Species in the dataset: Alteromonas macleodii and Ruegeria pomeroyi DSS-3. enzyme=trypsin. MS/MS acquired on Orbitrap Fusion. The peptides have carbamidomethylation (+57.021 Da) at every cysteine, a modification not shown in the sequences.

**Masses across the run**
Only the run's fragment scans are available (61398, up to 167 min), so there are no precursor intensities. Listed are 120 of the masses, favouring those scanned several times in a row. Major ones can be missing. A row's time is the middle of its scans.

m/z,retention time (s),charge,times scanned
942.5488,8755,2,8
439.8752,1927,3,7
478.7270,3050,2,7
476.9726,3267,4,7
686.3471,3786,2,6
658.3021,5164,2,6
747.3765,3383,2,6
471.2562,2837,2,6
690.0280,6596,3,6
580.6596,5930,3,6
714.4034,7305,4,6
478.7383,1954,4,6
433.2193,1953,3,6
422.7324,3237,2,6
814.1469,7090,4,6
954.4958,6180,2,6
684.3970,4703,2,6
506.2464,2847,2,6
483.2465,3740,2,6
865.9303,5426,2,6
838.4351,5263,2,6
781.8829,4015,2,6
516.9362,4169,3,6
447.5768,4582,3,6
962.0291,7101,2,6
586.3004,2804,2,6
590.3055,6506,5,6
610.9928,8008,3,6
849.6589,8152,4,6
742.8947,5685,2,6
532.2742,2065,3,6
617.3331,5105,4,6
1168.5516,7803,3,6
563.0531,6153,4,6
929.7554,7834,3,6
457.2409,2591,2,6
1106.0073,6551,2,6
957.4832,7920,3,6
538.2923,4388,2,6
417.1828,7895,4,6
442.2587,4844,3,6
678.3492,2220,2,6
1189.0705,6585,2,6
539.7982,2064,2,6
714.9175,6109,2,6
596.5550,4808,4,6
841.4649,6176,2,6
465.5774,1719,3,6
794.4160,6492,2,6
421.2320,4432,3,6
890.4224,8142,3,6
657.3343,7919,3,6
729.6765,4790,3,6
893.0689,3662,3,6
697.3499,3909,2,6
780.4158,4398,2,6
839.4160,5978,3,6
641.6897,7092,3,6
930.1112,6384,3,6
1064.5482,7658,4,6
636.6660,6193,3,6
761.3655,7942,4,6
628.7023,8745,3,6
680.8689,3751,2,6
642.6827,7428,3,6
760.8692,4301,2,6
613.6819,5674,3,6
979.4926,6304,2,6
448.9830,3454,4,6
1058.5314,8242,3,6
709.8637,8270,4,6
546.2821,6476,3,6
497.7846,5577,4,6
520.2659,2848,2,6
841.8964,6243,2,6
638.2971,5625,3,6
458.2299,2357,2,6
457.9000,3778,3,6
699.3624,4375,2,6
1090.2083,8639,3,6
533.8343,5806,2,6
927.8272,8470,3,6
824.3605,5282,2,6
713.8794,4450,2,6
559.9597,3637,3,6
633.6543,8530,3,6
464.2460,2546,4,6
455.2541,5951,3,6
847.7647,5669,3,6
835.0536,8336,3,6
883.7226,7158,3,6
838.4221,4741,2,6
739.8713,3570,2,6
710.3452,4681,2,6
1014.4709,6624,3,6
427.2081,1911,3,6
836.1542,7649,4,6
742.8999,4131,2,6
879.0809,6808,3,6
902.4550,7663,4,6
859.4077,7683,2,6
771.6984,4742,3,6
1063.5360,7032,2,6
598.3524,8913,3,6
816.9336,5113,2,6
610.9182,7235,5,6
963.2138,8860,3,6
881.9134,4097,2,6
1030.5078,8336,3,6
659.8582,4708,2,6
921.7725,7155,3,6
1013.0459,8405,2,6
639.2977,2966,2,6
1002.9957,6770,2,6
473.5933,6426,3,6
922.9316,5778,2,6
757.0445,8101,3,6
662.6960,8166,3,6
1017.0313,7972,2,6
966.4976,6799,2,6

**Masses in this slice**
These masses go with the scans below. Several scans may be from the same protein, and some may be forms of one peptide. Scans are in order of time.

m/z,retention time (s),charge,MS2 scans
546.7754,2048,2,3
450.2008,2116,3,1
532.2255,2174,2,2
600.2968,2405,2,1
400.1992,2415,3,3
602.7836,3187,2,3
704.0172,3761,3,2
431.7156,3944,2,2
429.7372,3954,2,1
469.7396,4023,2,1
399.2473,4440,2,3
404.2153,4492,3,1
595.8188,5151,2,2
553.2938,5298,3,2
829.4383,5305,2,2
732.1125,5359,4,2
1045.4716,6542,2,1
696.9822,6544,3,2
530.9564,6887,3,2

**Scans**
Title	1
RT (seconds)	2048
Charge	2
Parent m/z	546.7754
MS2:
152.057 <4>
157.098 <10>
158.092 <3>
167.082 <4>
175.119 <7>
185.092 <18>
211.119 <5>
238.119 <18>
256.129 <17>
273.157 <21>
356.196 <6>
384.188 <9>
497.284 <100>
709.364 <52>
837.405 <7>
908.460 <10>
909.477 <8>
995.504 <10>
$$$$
Fragment annotation:
157.098 a2
158.092 y1-17
167.082 b2-18
175.119 y1
185.092 b2
238.119 b3-18
256.129 b3
356.196 a4
384.188 b4
497.284 y5
709.364 y7
908.460 y9
Putative peptide: PSAQPDPAGPR - very high

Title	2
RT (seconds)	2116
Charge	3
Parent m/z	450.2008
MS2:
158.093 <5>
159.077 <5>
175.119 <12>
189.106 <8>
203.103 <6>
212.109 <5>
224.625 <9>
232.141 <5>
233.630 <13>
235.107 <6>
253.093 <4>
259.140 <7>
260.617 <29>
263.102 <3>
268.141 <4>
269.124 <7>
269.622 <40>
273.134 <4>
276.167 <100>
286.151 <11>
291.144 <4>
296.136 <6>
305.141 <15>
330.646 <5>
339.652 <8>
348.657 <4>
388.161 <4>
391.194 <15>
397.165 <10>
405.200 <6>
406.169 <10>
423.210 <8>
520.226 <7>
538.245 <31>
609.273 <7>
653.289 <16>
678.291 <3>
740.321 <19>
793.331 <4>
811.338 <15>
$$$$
Fragment annotation:
158.093 y1-17
159.077 internal-AS
175.119 y1
203.103 b3-18^2
212.109 b3^2
235.107 internal-DF-28
253.093 internal-HD
259.140 y2-17
260.617 b4-18^2
263.102 internal-DF
268.141 b2-18
269.124 b2-17
269.622 b4^2
276.167 y2
286.151 b2
296.136 b5-18^2
305.141 b5^2
339.652 b6-18^2
348.657 b6^2
391.194 y3
397.165 b7-18^2
405.200 b3-18
406.169 b7^2
423.210 b3
520.226 b4-18
609.273 b5
653.289 y5
678.291 b6-18
740.321 y6
811.338 b7
Putative peptide: ERHDASDFDTR - very high

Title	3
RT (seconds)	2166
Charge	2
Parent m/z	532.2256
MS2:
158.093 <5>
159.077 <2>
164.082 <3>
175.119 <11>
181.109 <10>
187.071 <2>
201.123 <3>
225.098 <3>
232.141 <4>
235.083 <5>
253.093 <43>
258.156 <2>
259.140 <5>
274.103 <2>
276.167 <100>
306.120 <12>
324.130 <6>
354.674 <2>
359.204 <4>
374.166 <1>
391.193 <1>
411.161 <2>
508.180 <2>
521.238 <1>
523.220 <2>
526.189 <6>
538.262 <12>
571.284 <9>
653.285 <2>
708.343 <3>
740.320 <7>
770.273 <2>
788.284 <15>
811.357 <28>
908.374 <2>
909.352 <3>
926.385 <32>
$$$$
Against scan 2, this peptide measures about 285.14 Da lighter. Shared peaks include that scan's y1, y2, y3, y5 and y6. Moved by the same mass: scan 2's b5 to 324.130 (b3 here), b7 to 526.189 (b5 here).
Fragment annotation:
158.093 y1-17
159.077 internal-AS
175.119 y1
187.071 internal-DA
225.098 a2
235.083 b2-18
253.093 b2
258.156 y2-18
259.140 y2-17
274.103 internal-DAS
276.167 y2
306.120 b3-18
324.130 b3
374.166 y3-17
391.193 y3
411.161 b4
508.180 b5-18
521.238 y4-17
523.220 prec-18^2
526.189 b5
538.262 y4
653.285 y5
740.320 y6
770.273 b7-18
788.284 b7
811.357 y7
908.374 y8-18
909.352 y8-17
926.385 y8
Putative peptide: HDASDFDTR - very high

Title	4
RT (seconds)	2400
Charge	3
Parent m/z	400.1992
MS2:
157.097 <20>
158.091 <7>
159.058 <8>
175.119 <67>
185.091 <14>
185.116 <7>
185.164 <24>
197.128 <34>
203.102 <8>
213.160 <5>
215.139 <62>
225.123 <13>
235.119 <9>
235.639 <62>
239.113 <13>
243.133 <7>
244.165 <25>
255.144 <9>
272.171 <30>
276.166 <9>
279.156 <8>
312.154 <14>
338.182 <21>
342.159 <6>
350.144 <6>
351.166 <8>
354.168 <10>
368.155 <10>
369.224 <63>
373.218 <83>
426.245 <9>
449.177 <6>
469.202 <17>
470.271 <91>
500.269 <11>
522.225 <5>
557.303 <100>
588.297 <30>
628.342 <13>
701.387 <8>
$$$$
Fragment annotation:
158.091 y1-17
175.119 y1
185.116 y3^2
203.102 a2
235.639 y4^2
255.144 y2-17
272.171 y2
350.144 b3-18
368.155 b3
369.224 y3
469.202 b4
470.271 y4
Putative peptide: TEHTPYTPPR - very high

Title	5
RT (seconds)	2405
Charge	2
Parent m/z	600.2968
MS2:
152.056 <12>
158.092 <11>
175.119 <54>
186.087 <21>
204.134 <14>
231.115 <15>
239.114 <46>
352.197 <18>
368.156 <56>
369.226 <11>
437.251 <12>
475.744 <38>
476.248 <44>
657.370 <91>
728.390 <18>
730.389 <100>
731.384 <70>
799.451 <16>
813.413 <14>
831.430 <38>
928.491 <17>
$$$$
Fragment annotation:
158.092 y1-17
175.119 y1
239.114 internal-HT
352.197 y3-17
368.156 b3
369.226 y3
475.744 y8-18^2
476.248 y8-18^2 isotope
730.389 y6
813.413 y7-18
831.430 y7
Putative peptide: TEHTPYTPPR isolated at M+1 - moderate

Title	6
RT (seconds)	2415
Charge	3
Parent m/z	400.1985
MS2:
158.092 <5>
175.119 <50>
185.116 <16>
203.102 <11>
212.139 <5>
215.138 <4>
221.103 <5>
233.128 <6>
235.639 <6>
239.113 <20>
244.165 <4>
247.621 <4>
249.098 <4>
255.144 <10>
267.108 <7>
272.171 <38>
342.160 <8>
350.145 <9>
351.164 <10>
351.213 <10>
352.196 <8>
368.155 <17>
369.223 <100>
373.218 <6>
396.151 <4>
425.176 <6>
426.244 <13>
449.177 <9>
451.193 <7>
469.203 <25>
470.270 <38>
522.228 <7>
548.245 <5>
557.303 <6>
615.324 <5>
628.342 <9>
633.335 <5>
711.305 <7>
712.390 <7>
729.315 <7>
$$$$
The same precursor as scan 4 and at about the same time. Shared peaks include that scan's b3, b4, y1, y2, y3, y3^2, y4 and y4^2.
Fragment annotation:
158.092 y1-17
175.119 y1
185.116 y3^2
203.102 a2
221.103 internal-HT-18
235.639 y4^2
239.113 internal-HT
249.098 internal-EH-18
255.144 y2-17
267.108 internal-EH
272.171 y2
350.145 b3-18
351.213 y3-18
352.196 y3-17
368.155 b3
369.223 y3
451.193 b4-18
469.203 b4
470.270 y4
548.245 b5-18
615.324 y5-18
633.335 y5
711.305 b6-18
729.315 b6
Putative peptide: TEHTPYTPPR - high

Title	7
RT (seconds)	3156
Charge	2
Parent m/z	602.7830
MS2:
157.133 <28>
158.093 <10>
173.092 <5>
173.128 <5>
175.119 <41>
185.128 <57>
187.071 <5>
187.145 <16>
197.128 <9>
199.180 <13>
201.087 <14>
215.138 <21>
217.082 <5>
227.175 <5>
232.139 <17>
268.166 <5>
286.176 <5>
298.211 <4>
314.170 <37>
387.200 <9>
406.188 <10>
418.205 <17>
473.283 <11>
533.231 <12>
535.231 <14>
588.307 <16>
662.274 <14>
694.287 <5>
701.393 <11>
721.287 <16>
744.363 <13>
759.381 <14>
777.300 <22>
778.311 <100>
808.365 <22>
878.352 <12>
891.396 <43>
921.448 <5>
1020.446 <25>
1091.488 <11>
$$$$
Fragment annotation:
157.133 a2
158.093 y1-17
173.092 internal-AE-28
175.119 y1
185.128 b2
187.071 internal-GE
201.087 internal-AE
286.176 a3
314.170 b3
406.188 y3
535.231 y4
721.287 y6
778.311 y7
891.396 y8
1020.446 y9
1091.488 y10
Putative peptide: IAELGGEEACR - very high

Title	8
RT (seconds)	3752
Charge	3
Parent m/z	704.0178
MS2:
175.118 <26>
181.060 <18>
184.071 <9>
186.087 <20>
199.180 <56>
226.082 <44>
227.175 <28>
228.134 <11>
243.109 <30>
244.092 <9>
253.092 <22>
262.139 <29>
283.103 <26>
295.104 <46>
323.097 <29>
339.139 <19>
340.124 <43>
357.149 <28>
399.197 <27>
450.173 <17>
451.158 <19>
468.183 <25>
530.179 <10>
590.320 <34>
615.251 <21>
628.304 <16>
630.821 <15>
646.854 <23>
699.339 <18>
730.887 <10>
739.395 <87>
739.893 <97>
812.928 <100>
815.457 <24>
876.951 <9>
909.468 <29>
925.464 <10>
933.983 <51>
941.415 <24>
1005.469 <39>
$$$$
Fragment annotation:
186.087 internal-GQ
226.082 b2-18
228.134 internal-NI
243.109 internal-GGQ
244.092 b2
253.092 internal-HD
262.139 y2
283.103 b3-18
340.124 b4-18
357.149 internal-NGGQ
399.197 y3
468.183 b5-18
615.251 b6-18
628.304 y6
646.854 y12^2
699.339 y7
730.887 y14-17^2
739.395 y14^2
739.893 y14^2 isotope
812.928 y15^2
876.951 y16^2
909.468 y9
925.464 y18-17^2
933.983 y18^2
Putative peptide: ENGGQFANINRPIAGATHDK - very high

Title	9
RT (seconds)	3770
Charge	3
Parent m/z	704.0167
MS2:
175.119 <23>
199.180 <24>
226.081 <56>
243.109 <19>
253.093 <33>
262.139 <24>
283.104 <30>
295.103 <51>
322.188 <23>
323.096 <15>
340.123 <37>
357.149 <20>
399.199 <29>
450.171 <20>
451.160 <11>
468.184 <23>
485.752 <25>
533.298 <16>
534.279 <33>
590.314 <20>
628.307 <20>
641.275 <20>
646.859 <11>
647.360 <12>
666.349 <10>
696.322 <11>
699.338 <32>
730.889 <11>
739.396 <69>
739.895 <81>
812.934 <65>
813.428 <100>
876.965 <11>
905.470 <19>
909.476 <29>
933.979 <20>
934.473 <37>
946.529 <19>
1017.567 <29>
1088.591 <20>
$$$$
The same precursor as scan 8 and at about the same time. Recurring here: that scan's y6, y7, y9, y12^2, y14^2, y15^2, y16^2 and y18^2.
Fragment annotation:
226.081 b2-18
243.109 internal-GGQ
253.093 internal-HD
262.139 y2
283.104 b3-18
340.123 b4-18
357.149 internal-NGGQ
399.199 y3
468.184 b5-18
533.298 y10^2
590.314 y11^2
628.307 y6
646.859 y12^2
647.360 y12^2 isotope
699.338 y7
730.889 y14-17^2
739.396 y14^2
739.895 y14^2 isotope
812.934 y15^2
876.965 y16^2
905.470 y17^2
909.476 y9
933.979 y18^2
934.473 y18^2 isotope
Putative peptide: ENGGQFANINRPIAGATHDK - very high

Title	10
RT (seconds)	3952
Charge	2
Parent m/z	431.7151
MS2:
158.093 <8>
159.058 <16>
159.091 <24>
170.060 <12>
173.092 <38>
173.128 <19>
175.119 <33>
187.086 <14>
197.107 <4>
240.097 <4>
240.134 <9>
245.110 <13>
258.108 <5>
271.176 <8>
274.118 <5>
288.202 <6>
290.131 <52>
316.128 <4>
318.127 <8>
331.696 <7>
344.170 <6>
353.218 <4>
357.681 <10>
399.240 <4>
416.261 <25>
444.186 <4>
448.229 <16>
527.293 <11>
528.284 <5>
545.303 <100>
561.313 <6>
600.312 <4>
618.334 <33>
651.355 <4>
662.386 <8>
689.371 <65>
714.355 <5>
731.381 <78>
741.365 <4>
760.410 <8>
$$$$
Fragment annotation: nothing assigned
Putative peptide: no reliable match
Seems to contain ions of: TAAGLSWR [z=2] - b2 173.092, y1 175.119, y3 448.229, y4 561.313, y5 618.334, y6 689.371, y7 760.410

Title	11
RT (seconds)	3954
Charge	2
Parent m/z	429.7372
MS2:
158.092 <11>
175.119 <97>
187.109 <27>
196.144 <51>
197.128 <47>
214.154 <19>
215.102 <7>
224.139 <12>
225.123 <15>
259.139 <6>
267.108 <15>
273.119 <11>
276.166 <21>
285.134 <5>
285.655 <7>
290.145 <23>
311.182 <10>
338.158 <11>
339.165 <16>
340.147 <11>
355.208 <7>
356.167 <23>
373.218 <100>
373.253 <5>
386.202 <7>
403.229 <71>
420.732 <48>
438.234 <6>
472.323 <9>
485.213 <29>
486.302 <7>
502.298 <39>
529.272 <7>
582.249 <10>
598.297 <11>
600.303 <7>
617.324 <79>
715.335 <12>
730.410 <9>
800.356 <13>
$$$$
Fragment annotation:
158.092 y1-17
175.119 y1
187.109 internal-DV-28
214.154 a2
215.102 internal-DV
224.139 b2-18
225.123 b2-17
273.119 y2-17
290.145 y2
339.165 b3-18
340.147 b3-17
386.202 y3-17
403.229 y3
420.732 prec-18^2
438.234 b4-18
502.298 y4
600.303 y5-17
617.324 y5
730.410 y6
Putative peptide: QLDVLDR - very high
Probably mixed in: AFHEISDIPTR [z=3] - y2 276.166, y3 373.218, b4 485.213, y4 486.302, b5 598.297, b7 800.356

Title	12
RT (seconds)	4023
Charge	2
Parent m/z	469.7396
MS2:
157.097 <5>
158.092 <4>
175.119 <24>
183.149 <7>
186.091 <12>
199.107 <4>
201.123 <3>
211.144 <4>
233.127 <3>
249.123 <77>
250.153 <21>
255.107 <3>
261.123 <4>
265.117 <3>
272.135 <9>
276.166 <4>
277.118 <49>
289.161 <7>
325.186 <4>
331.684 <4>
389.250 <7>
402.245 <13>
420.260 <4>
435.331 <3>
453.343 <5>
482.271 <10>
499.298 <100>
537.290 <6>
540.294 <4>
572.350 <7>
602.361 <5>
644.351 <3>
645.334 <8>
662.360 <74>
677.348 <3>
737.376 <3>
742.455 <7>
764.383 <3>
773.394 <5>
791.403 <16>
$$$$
Fragment annotation:
158.092 y1-17
175.119 y1
183.149 internal-PI-28
211.144 internal-PI
233.127 internal-YP-28
249.123 a2
250.153 y4^2
261.123 internal-YP
272.135 y2-17
277.118 b2
289.161 y2
325.186 internal-PIN
331.684 y5^2
402.245 y3
482.271 y4-17
499.298 y4
645.334 y5-17
662.360 y5
773.394 y6-18
791.403 y6
Putative peptide: FEYPINR - very high

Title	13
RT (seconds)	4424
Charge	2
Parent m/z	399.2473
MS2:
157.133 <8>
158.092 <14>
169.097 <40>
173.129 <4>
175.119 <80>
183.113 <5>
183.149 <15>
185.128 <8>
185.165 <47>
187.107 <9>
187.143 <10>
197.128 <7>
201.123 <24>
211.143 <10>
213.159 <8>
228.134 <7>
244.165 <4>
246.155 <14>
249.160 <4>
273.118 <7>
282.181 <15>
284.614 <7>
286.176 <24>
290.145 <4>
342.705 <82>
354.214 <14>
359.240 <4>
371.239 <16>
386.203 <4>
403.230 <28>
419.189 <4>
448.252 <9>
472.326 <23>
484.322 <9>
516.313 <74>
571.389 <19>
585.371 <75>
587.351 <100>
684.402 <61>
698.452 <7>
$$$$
Fragment annotation:
157.133 internal-AL-28
158.092 y1-17
169.097 internal-PA
175.119 y1
183.149 a2
185.128 internal-AL
211.143 b2
273.118 y2-17
282.181 b3
290.145 y2
342.705 y6^2
386.203 y3-17
403.230 y3
516.313 y4
587.351 y5
684.402 y6
Putative peptide: IPALLDR - very high

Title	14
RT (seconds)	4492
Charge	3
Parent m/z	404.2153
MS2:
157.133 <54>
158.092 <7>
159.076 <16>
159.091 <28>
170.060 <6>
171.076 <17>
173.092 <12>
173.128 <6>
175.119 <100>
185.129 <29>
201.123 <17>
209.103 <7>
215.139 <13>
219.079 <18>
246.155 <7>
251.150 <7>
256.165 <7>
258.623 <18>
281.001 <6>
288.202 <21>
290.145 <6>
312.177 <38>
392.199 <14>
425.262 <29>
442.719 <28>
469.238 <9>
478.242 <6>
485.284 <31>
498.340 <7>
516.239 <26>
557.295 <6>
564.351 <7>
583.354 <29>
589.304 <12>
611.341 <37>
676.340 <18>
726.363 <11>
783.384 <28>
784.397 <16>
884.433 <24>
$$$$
Fragment annotation:
157.133 internal-AL-28
158.092 y1-17
159.076 internal-TG
159.091 imm(W)
173.092 internal-AT
175.119 y1
185.129 internal-AL
251.150 internal-IH
256.165 b3
312.177 y2
392.199 y6^2
425.262 y3
442.719 y7^2
469.238 y8-18^2
478.242 y8^2
611.341 y4
726.363 y5
783.384 y6
884.433 y7
Putative peptide: AALATGDWIHR - very high

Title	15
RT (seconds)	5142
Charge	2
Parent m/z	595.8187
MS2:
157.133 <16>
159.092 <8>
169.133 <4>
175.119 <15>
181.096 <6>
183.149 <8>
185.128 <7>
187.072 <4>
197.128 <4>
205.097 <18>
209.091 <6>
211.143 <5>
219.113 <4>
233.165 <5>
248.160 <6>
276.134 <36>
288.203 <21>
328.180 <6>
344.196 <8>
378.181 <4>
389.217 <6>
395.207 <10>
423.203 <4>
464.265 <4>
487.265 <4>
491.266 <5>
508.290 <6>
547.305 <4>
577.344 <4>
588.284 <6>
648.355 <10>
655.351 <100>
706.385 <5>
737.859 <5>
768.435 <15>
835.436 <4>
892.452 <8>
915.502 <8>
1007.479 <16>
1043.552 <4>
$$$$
Fragment annotation:
175.119 y1
183.149 internal-LP-28
205.097 b2
211.143 internal-LP
219.113 internal-AF
276.134 b3
328.180 y7^2
389.217 internal-GAFL
395.207 a4
423.203 b4
487.265 y5
655.351 y7
768.435 y8
915.502 y9
1043.552 y11
Putative peptide: FGAFLPASGPAR - very high

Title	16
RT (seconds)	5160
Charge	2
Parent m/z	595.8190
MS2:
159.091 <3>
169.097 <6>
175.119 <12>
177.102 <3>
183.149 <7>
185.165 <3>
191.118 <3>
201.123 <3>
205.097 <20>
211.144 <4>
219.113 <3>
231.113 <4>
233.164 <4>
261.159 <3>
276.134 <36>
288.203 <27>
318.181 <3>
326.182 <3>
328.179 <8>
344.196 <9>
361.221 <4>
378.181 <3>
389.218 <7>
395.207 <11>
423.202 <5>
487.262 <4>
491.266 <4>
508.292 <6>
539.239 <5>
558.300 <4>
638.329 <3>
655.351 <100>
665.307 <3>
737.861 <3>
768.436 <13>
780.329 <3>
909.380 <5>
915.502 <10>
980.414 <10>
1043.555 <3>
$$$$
Same precursor as scan 15 and at about the same time. The peaks in common include scan 15's b4, y1, y5, y7, y7^2, y8, y9 and y11.
Fragment annotation:
169.097 internal-PA
175.119 y1
177.102 a2
183.149 internal-LP-28
191.118 internal-AF-28
205.097 b2
211.144 internal-LP
219.113 internal-AF
233.164 internal-FL-28
261.159 internal-FL
276.134 b3
326.182 y3-17
328.179 y7^2
389.218 internal-GAFL
395.207 a4
423.202 b4
487.262 y5
558.300 y6
638.329 y7-17
655.351 y7
768.436 y8
915.502 y9
1043.555 y11
Putative peptide: FGAFLPASGPAR - very high

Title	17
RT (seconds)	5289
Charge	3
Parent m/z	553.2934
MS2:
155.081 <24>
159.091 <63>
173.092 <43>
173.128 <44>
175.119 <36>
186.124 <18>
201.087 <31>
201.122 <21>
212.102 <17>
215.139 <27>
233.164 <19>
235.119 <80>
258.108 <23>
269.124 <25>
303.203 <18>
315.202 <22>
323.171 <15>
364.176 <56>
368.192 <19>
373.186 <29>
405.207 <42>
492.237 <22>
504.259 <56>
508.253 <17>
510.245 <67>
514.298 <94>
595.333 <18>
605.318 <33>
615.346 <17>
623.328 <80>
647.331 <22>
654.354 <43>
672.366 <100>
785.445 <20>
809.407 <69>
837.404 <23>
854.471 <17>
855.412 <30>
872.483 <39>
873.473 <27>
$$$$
Fragment annotation:
173.128 internal-SL-28
201.122 internal-SL
212.102 internal-PN
235.119 b2
269.124 internal-PNG
303.203 y3
364.176 b3-18
368.192 internal-PNGV
373.186 internal-PFQ
492.237 b4-18
510.245 b4
514.298 y5
595.333 a5
605.318 b5-18
615.346 y6
623.328 b5
654.354 y7-18
672.366 y7
785.445 y8
854.471 y9-18
855.412 b7-18
872.483 y9
Putative peptide: HPFQLYSLGTPNGVK - very high

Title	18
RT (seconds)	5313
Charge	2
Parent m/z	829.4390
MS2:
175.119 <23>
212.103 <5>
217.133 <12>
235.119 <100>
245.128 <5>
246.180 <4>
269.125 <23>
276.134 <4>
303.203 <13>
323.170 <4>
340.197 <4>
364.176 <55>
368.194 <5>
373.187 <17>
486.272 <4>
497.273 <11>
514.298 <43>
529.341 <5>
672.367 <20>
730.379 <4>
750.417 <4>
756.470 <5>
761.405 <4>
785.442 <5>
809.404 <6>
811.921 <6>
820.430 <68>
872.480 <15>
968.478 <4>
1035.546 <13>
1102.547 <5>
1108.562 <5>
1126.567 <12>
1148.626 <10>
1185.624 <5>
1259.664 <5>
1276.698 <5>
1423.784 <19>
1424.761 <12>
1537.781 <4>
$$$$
The same neutral mass as scan 17, at another charge and at about the same time. Recurring here: scan 17's b2, y3, y5, y7, y8 and y9.
Fragment annotation:
212.103 internal-PN
217.133 internal-PF-28
235.119 b2
245.128 internal-PF
246.180 y2
269.125 internal-PNG
276.134 internal-FQ
303.203 y3
364.176 b3-18
368.194 internal-PNGV
373.187 internal-PFQ
486.272 internal-PFQL
497.273 y5-17
514.298 y5
672.367 y7
785.442 y8
820.430 prec-18^2
872.480 y9
1035.546 y10
1126.567 b10-18
1148.626 y11
1259.664 y12-17
1276.698 y12
1423.784 y13
Putative peptide: HPFQLYSLGTPNGVK - very high

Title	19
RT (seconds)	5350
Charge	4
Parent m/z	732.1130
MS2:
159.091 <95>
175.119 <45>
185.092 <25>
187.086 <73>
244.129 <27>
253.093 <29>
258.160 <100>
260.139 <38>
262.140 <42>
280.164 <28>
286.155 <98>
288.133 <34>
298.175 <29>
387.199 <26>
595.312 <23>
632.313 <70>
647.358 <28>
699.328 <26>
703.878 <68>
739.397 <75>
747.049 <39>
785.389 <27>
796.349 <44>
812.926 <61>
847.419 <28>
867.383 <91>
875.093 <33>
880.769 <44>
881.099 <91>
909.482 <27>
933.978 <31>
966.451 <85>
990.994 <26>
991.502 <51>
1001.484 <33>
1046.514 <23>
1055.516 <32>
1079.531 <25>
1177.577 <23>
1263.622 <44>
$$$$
Against scan 8, this peptide measures about 815.39 Da heavier. Shared peaks include scan 8's y2, y7, y9, y14^2, y15^2 and y18^2.
Fragment annotation:
159.091 imm(W)
244.129 y2-18
253.093 internal-HD
258.160 a2
260.139 internal-WT-28
262.140 y2
286.155 b2
288.133 internal-WT
387.199 b3
699.328 y7
703.878 y13^2
739.397 y14^2
812.926 y15^2
880.769 y24^3
881.099 y24^3 isotope
909.482 y9
933.978 y18^2
990.994 y19^2
991.502 y19^2 isotope
1046.514 y20-18^2
1055.516 y20^2
Putative peptide: VWTWDKENGGQFANINRPIAGATHDK - high

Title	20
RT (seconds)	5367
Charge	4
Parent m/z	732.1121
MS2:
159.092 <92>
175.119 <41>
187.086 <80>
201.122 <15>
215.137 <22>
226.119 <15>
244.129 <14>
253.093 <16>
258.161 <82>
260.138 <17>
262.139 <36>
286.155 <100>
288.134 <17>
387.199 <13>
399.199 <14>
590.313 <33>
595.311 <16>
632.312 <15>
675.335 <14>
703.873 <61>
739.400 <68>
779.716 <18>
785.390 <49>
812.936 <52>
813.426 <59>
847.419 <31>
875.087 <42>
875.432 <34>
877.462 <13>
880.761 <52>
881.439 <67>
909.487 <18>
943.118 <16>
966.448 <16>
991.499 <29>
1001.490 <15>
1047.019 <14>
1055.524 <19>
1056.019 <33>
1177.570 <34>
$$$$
Same precursor as scan 19 and at about the same time. Shared peaks include that scan's b3, y2, y9, y13^2, y14^2, y15^2, y20^2 and y24^3.
Fragment annotation:
159.092 imm(W)
244.129 y2-18
253.093 internal-HD
258.161 a2
260.138 internal-WT-28
262.139 y2
286.155 b2
288.134 internal-WT
387.199 b3
399.199 y3
590.313 y11^2
703.873 y13^2
739.400 y14^2
812.936 y15^2
880.761 y24^3
909.487 y9
1047.019 y20-17^2
1055.524 y20^2
1056.019 y20^2 isotope
Putative peptide: VWTWDKENGGQFANINRPIAGATHDK - high

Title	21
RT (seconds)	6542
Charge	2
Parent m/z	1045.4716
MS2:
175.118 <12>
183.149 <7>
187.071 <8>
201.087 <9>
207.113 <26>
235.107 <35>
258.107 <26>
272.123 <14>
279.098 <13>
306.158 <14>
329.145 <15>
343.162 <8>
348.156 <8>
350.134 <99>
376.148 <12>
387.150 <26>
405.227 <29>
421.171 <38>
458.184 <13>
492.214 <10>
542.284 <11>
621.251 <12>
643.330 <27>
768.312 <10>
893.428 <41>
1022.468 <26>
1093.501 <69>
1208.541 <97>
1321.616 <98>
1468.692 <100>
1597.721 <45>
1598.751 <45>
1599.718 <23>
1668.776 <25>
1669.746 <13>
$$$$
Fragment annotation:
175.118 y1
187.071 internal-DA
201.087 internal-AE
207.113 a2
235.107 b2
258.107 internal-DAA
272.123 internal-AAE
279.098 internal-YD
306.158 y2
348.156 internal-AEF
350.134 b3
387.150 internal-DAAE
405.227 y3
421.171 b4
492.214 b5
542.284 y4
621.251 b6
643.330 y5
768.312 b7
893.428 y7
1022.468 y8
1093.501 y9
1208.541 y10
1321.616 y11
1468.692 y12
1597.721 y13
1668.776 y14
Putative peptide: AYDAAEFLDAESYTHVMR isolated at M+1 - very high

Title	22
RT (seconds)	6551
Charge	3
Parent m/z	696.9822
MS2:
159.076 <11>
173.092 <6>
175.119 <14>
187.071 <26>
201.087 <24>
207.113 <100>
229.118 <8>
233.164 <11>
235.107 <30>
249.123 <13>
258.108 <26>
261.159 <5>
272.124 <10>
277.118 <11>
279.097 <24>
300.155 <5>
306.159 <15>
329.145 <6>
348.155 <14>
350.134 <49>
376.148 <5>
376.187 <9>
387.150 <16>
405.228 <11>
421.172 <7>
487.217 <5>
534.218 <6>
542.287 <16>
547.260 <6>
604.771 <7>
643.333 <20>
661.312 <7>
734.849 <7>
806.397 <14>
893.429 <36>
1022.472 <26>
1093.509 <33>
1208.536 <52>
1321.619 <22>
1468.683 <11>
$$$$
Fragment annotation:
159.076 internal-DA-28
173.092 internal-AE-28
175.119 y1
187.071 internal-DA
201.087 internal-AE
207.113 a2
229.118 internal-LD
233.164 internal-FL-28
235.107 b2
249.123 internal-EF-28
258.108 internal-DAA
261.159 internal-FL
272.124 internal-AAE
277.118 internal-EF
279.097 internal-YD
300.155 internal-LDA
306.159 y2
348.155 internal-AEF
350.134 b3
376.187 internal-FLD
387.150 internal-DAAE
405.228 y3
421.172 b4
542.287 y4
547.260 y9^2
604.771 y10^2
643.333 y5
661.312 y11^2
734.849 y12^2
806.397 y6
893.429 y7
1022.472 y8
1093.509 y9
1208.536 y10
1321.619 y11
1468.683 y12
Putative peptide: AYDAAEFLDAESYTHVMR - very high

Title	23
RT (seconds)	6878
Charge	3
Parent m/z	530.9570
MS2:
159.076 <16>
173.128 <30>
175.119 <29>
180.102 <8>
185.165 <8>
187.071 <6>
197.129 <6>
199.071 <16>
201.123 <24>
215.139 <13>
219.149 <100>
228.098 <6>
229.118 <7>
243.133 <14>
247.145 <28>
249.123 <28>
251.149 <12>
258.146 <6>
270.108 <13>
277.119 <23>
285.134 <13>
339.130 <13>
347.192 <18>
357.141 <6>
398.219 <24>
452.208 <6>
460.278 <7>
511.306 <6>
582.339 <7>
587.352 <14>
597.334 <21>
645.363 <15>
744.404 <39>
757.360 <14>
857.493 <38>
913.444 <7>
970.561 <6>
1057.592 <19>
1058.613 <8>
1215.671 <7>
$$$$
Fragment annotation:
159.076 internal-SA
173.128 internal-SI-28
201.123 internal-SI
219.149 a2
247.145 b2
249.123 internal-FE-28
251.149 internal-HL
258.146 y2-18
277.119 internal-FE
285.134 internal-FH
347.192 y3
398.219 internal-LFH
460.278 y4
597.334 y5
744.404 y6
857.493 y7
970.561 y8
1057.592 y9
1215.671 y11
Putative peptide: VFESASILFHLAEK - very high

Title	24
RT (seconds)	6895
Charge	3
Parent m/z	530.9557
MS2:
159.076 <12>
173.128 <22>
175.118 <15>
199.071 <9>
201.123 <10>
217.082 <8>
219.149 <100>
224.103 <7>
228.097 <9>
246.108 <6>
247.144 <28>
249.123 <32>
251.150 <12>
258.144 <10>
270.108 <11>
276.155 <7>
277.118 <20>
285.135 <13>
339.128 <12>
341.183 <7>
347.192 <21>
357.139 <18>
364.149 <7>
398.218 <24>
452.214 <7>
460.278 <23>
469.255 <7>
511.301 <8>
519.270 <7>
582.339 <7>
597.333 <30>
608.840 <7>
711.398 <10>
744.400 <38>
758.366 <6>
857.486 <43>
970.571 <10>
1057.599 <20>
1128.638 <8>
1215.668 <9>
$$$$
The same precursor as scan 23 and at about the same time. Recurring here: that scan's y3, y4, y5, y6, y7, y8, y9 and y11.
Fragment annotation:
159.076 internal-SA
173.128 internal-SI-28
199.071 internal-ES-18
201.123 internal-SI
217.082 internal-ES
219.149 a2
228.097 internal-SAS-18
246.108 internal-SAS
247.144 b2
249.123 internal-FE-28
251.150 internal-HL
258.144 y2-18
276.155 y2
277.118 internal-FE
285.135 internal-FH
347.192 y3
364.149 internal-FES
398.218 internal-LFH
460.278 y4
469.255 internal-FHLA
511.301 internal-ILFH
597.333 y5
744.400 y6
857.486 y7
970.571 y8
1057.599 y9
1128.638 y10
1215.668 y11
Putative peptide: VFESASILFHLAEK - very high

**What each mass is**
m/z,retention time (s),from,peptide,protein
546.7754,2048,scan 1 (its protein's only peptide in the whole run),PSAQPDPAGPR,Thioesterase domain-containing protein (Q5LVC6) (rests on one peptide)
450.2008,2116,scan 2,ERHDASDFDTR,Glutathione S-transferase family protein (Q5LUU9)
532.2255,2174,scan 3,HDASDFDTR,Glutathione S-transferase family protein (Q5LUU9)
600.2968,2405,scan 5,TEHTPYTPPR isolated at M+1 (uncertain),"Glutathione S-transferase family protein (Q5LUU9), if the peptide is right"
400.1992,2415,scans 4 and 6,TEHTPYTPPR,Glutathione S-transferase family protein (Q5LUU9)
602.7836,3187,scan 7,IAELGGEEACR,"Choline sulfatase, putative (Q5LVA2)"
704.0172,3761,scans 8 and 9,ENGGQFANINRPIAGATHDK,Glutathione S-transferase family protein (Q5LUU9)
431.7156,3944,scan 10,unlabelled,-
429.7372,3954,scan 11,QLDVLDR,Glutathione S-transferase family protein (Q5LUU9)
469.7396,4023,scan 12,FEYPINR,Glutathione S-transferase family protein (Q5LUU9)
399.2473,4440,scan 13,IPALLDR,Glutathione S-transferase family protein (Q5LUU9)
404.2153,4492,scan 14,AALATGDWIHR,"Choline sulfatase, putative (Q5LVA2)"
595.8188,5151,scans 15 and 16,FGAFLPASGPAR,Glutathione S-transferase family protein (Q5LUU9)
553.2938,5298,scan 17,HPFQLYSLGTPNGVK,Glutathione S-transferase family protein (Q5LUU9)
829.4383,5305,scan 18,HPFQLYSLGTPNGVK,Glutathione S-transferase family protein (Q5LUU9)
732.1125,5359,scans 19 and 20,VWTWDKENGGQFANINRPIAGATHDK,Glutathione S-transferase family protein (Q5LUU9)
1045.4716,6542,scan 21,AYDAAEFLDAESYTHVMR isolated at M+1,Glutathione S-transferase family protein (Q5LUU9)
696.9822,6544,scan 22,AYDAAEFLDAESYTHVMR,Glutathione S-transferase family protein (Q5LUU9)
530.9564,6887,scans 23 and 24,VFESASILFHLAEK,Glutathione S-transferase family protein (Q5LUU9)

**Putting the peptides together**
- Scans 2, 3, 4, 6, 8, 9, 11, 12, 13, 15, 16, 17, 18, 19, 20, 21, 22, 23 and 24: 12 peptides of Glutathione S-transferase family protein (SPO0953, Q5LUU9). These scans cover residues 2-37, 44-58, 102-108, 116-141, 173-179, 187-193, 225-242 and 272-282 of its 292 residues. Scan 5 may belong here too.
- Scans 7 and 14: 2 peptides of Choline sulfatase, putative (SPO0800, Q5LVA2). These scans cover residues 58-68 and 455-465 of its 482 residues.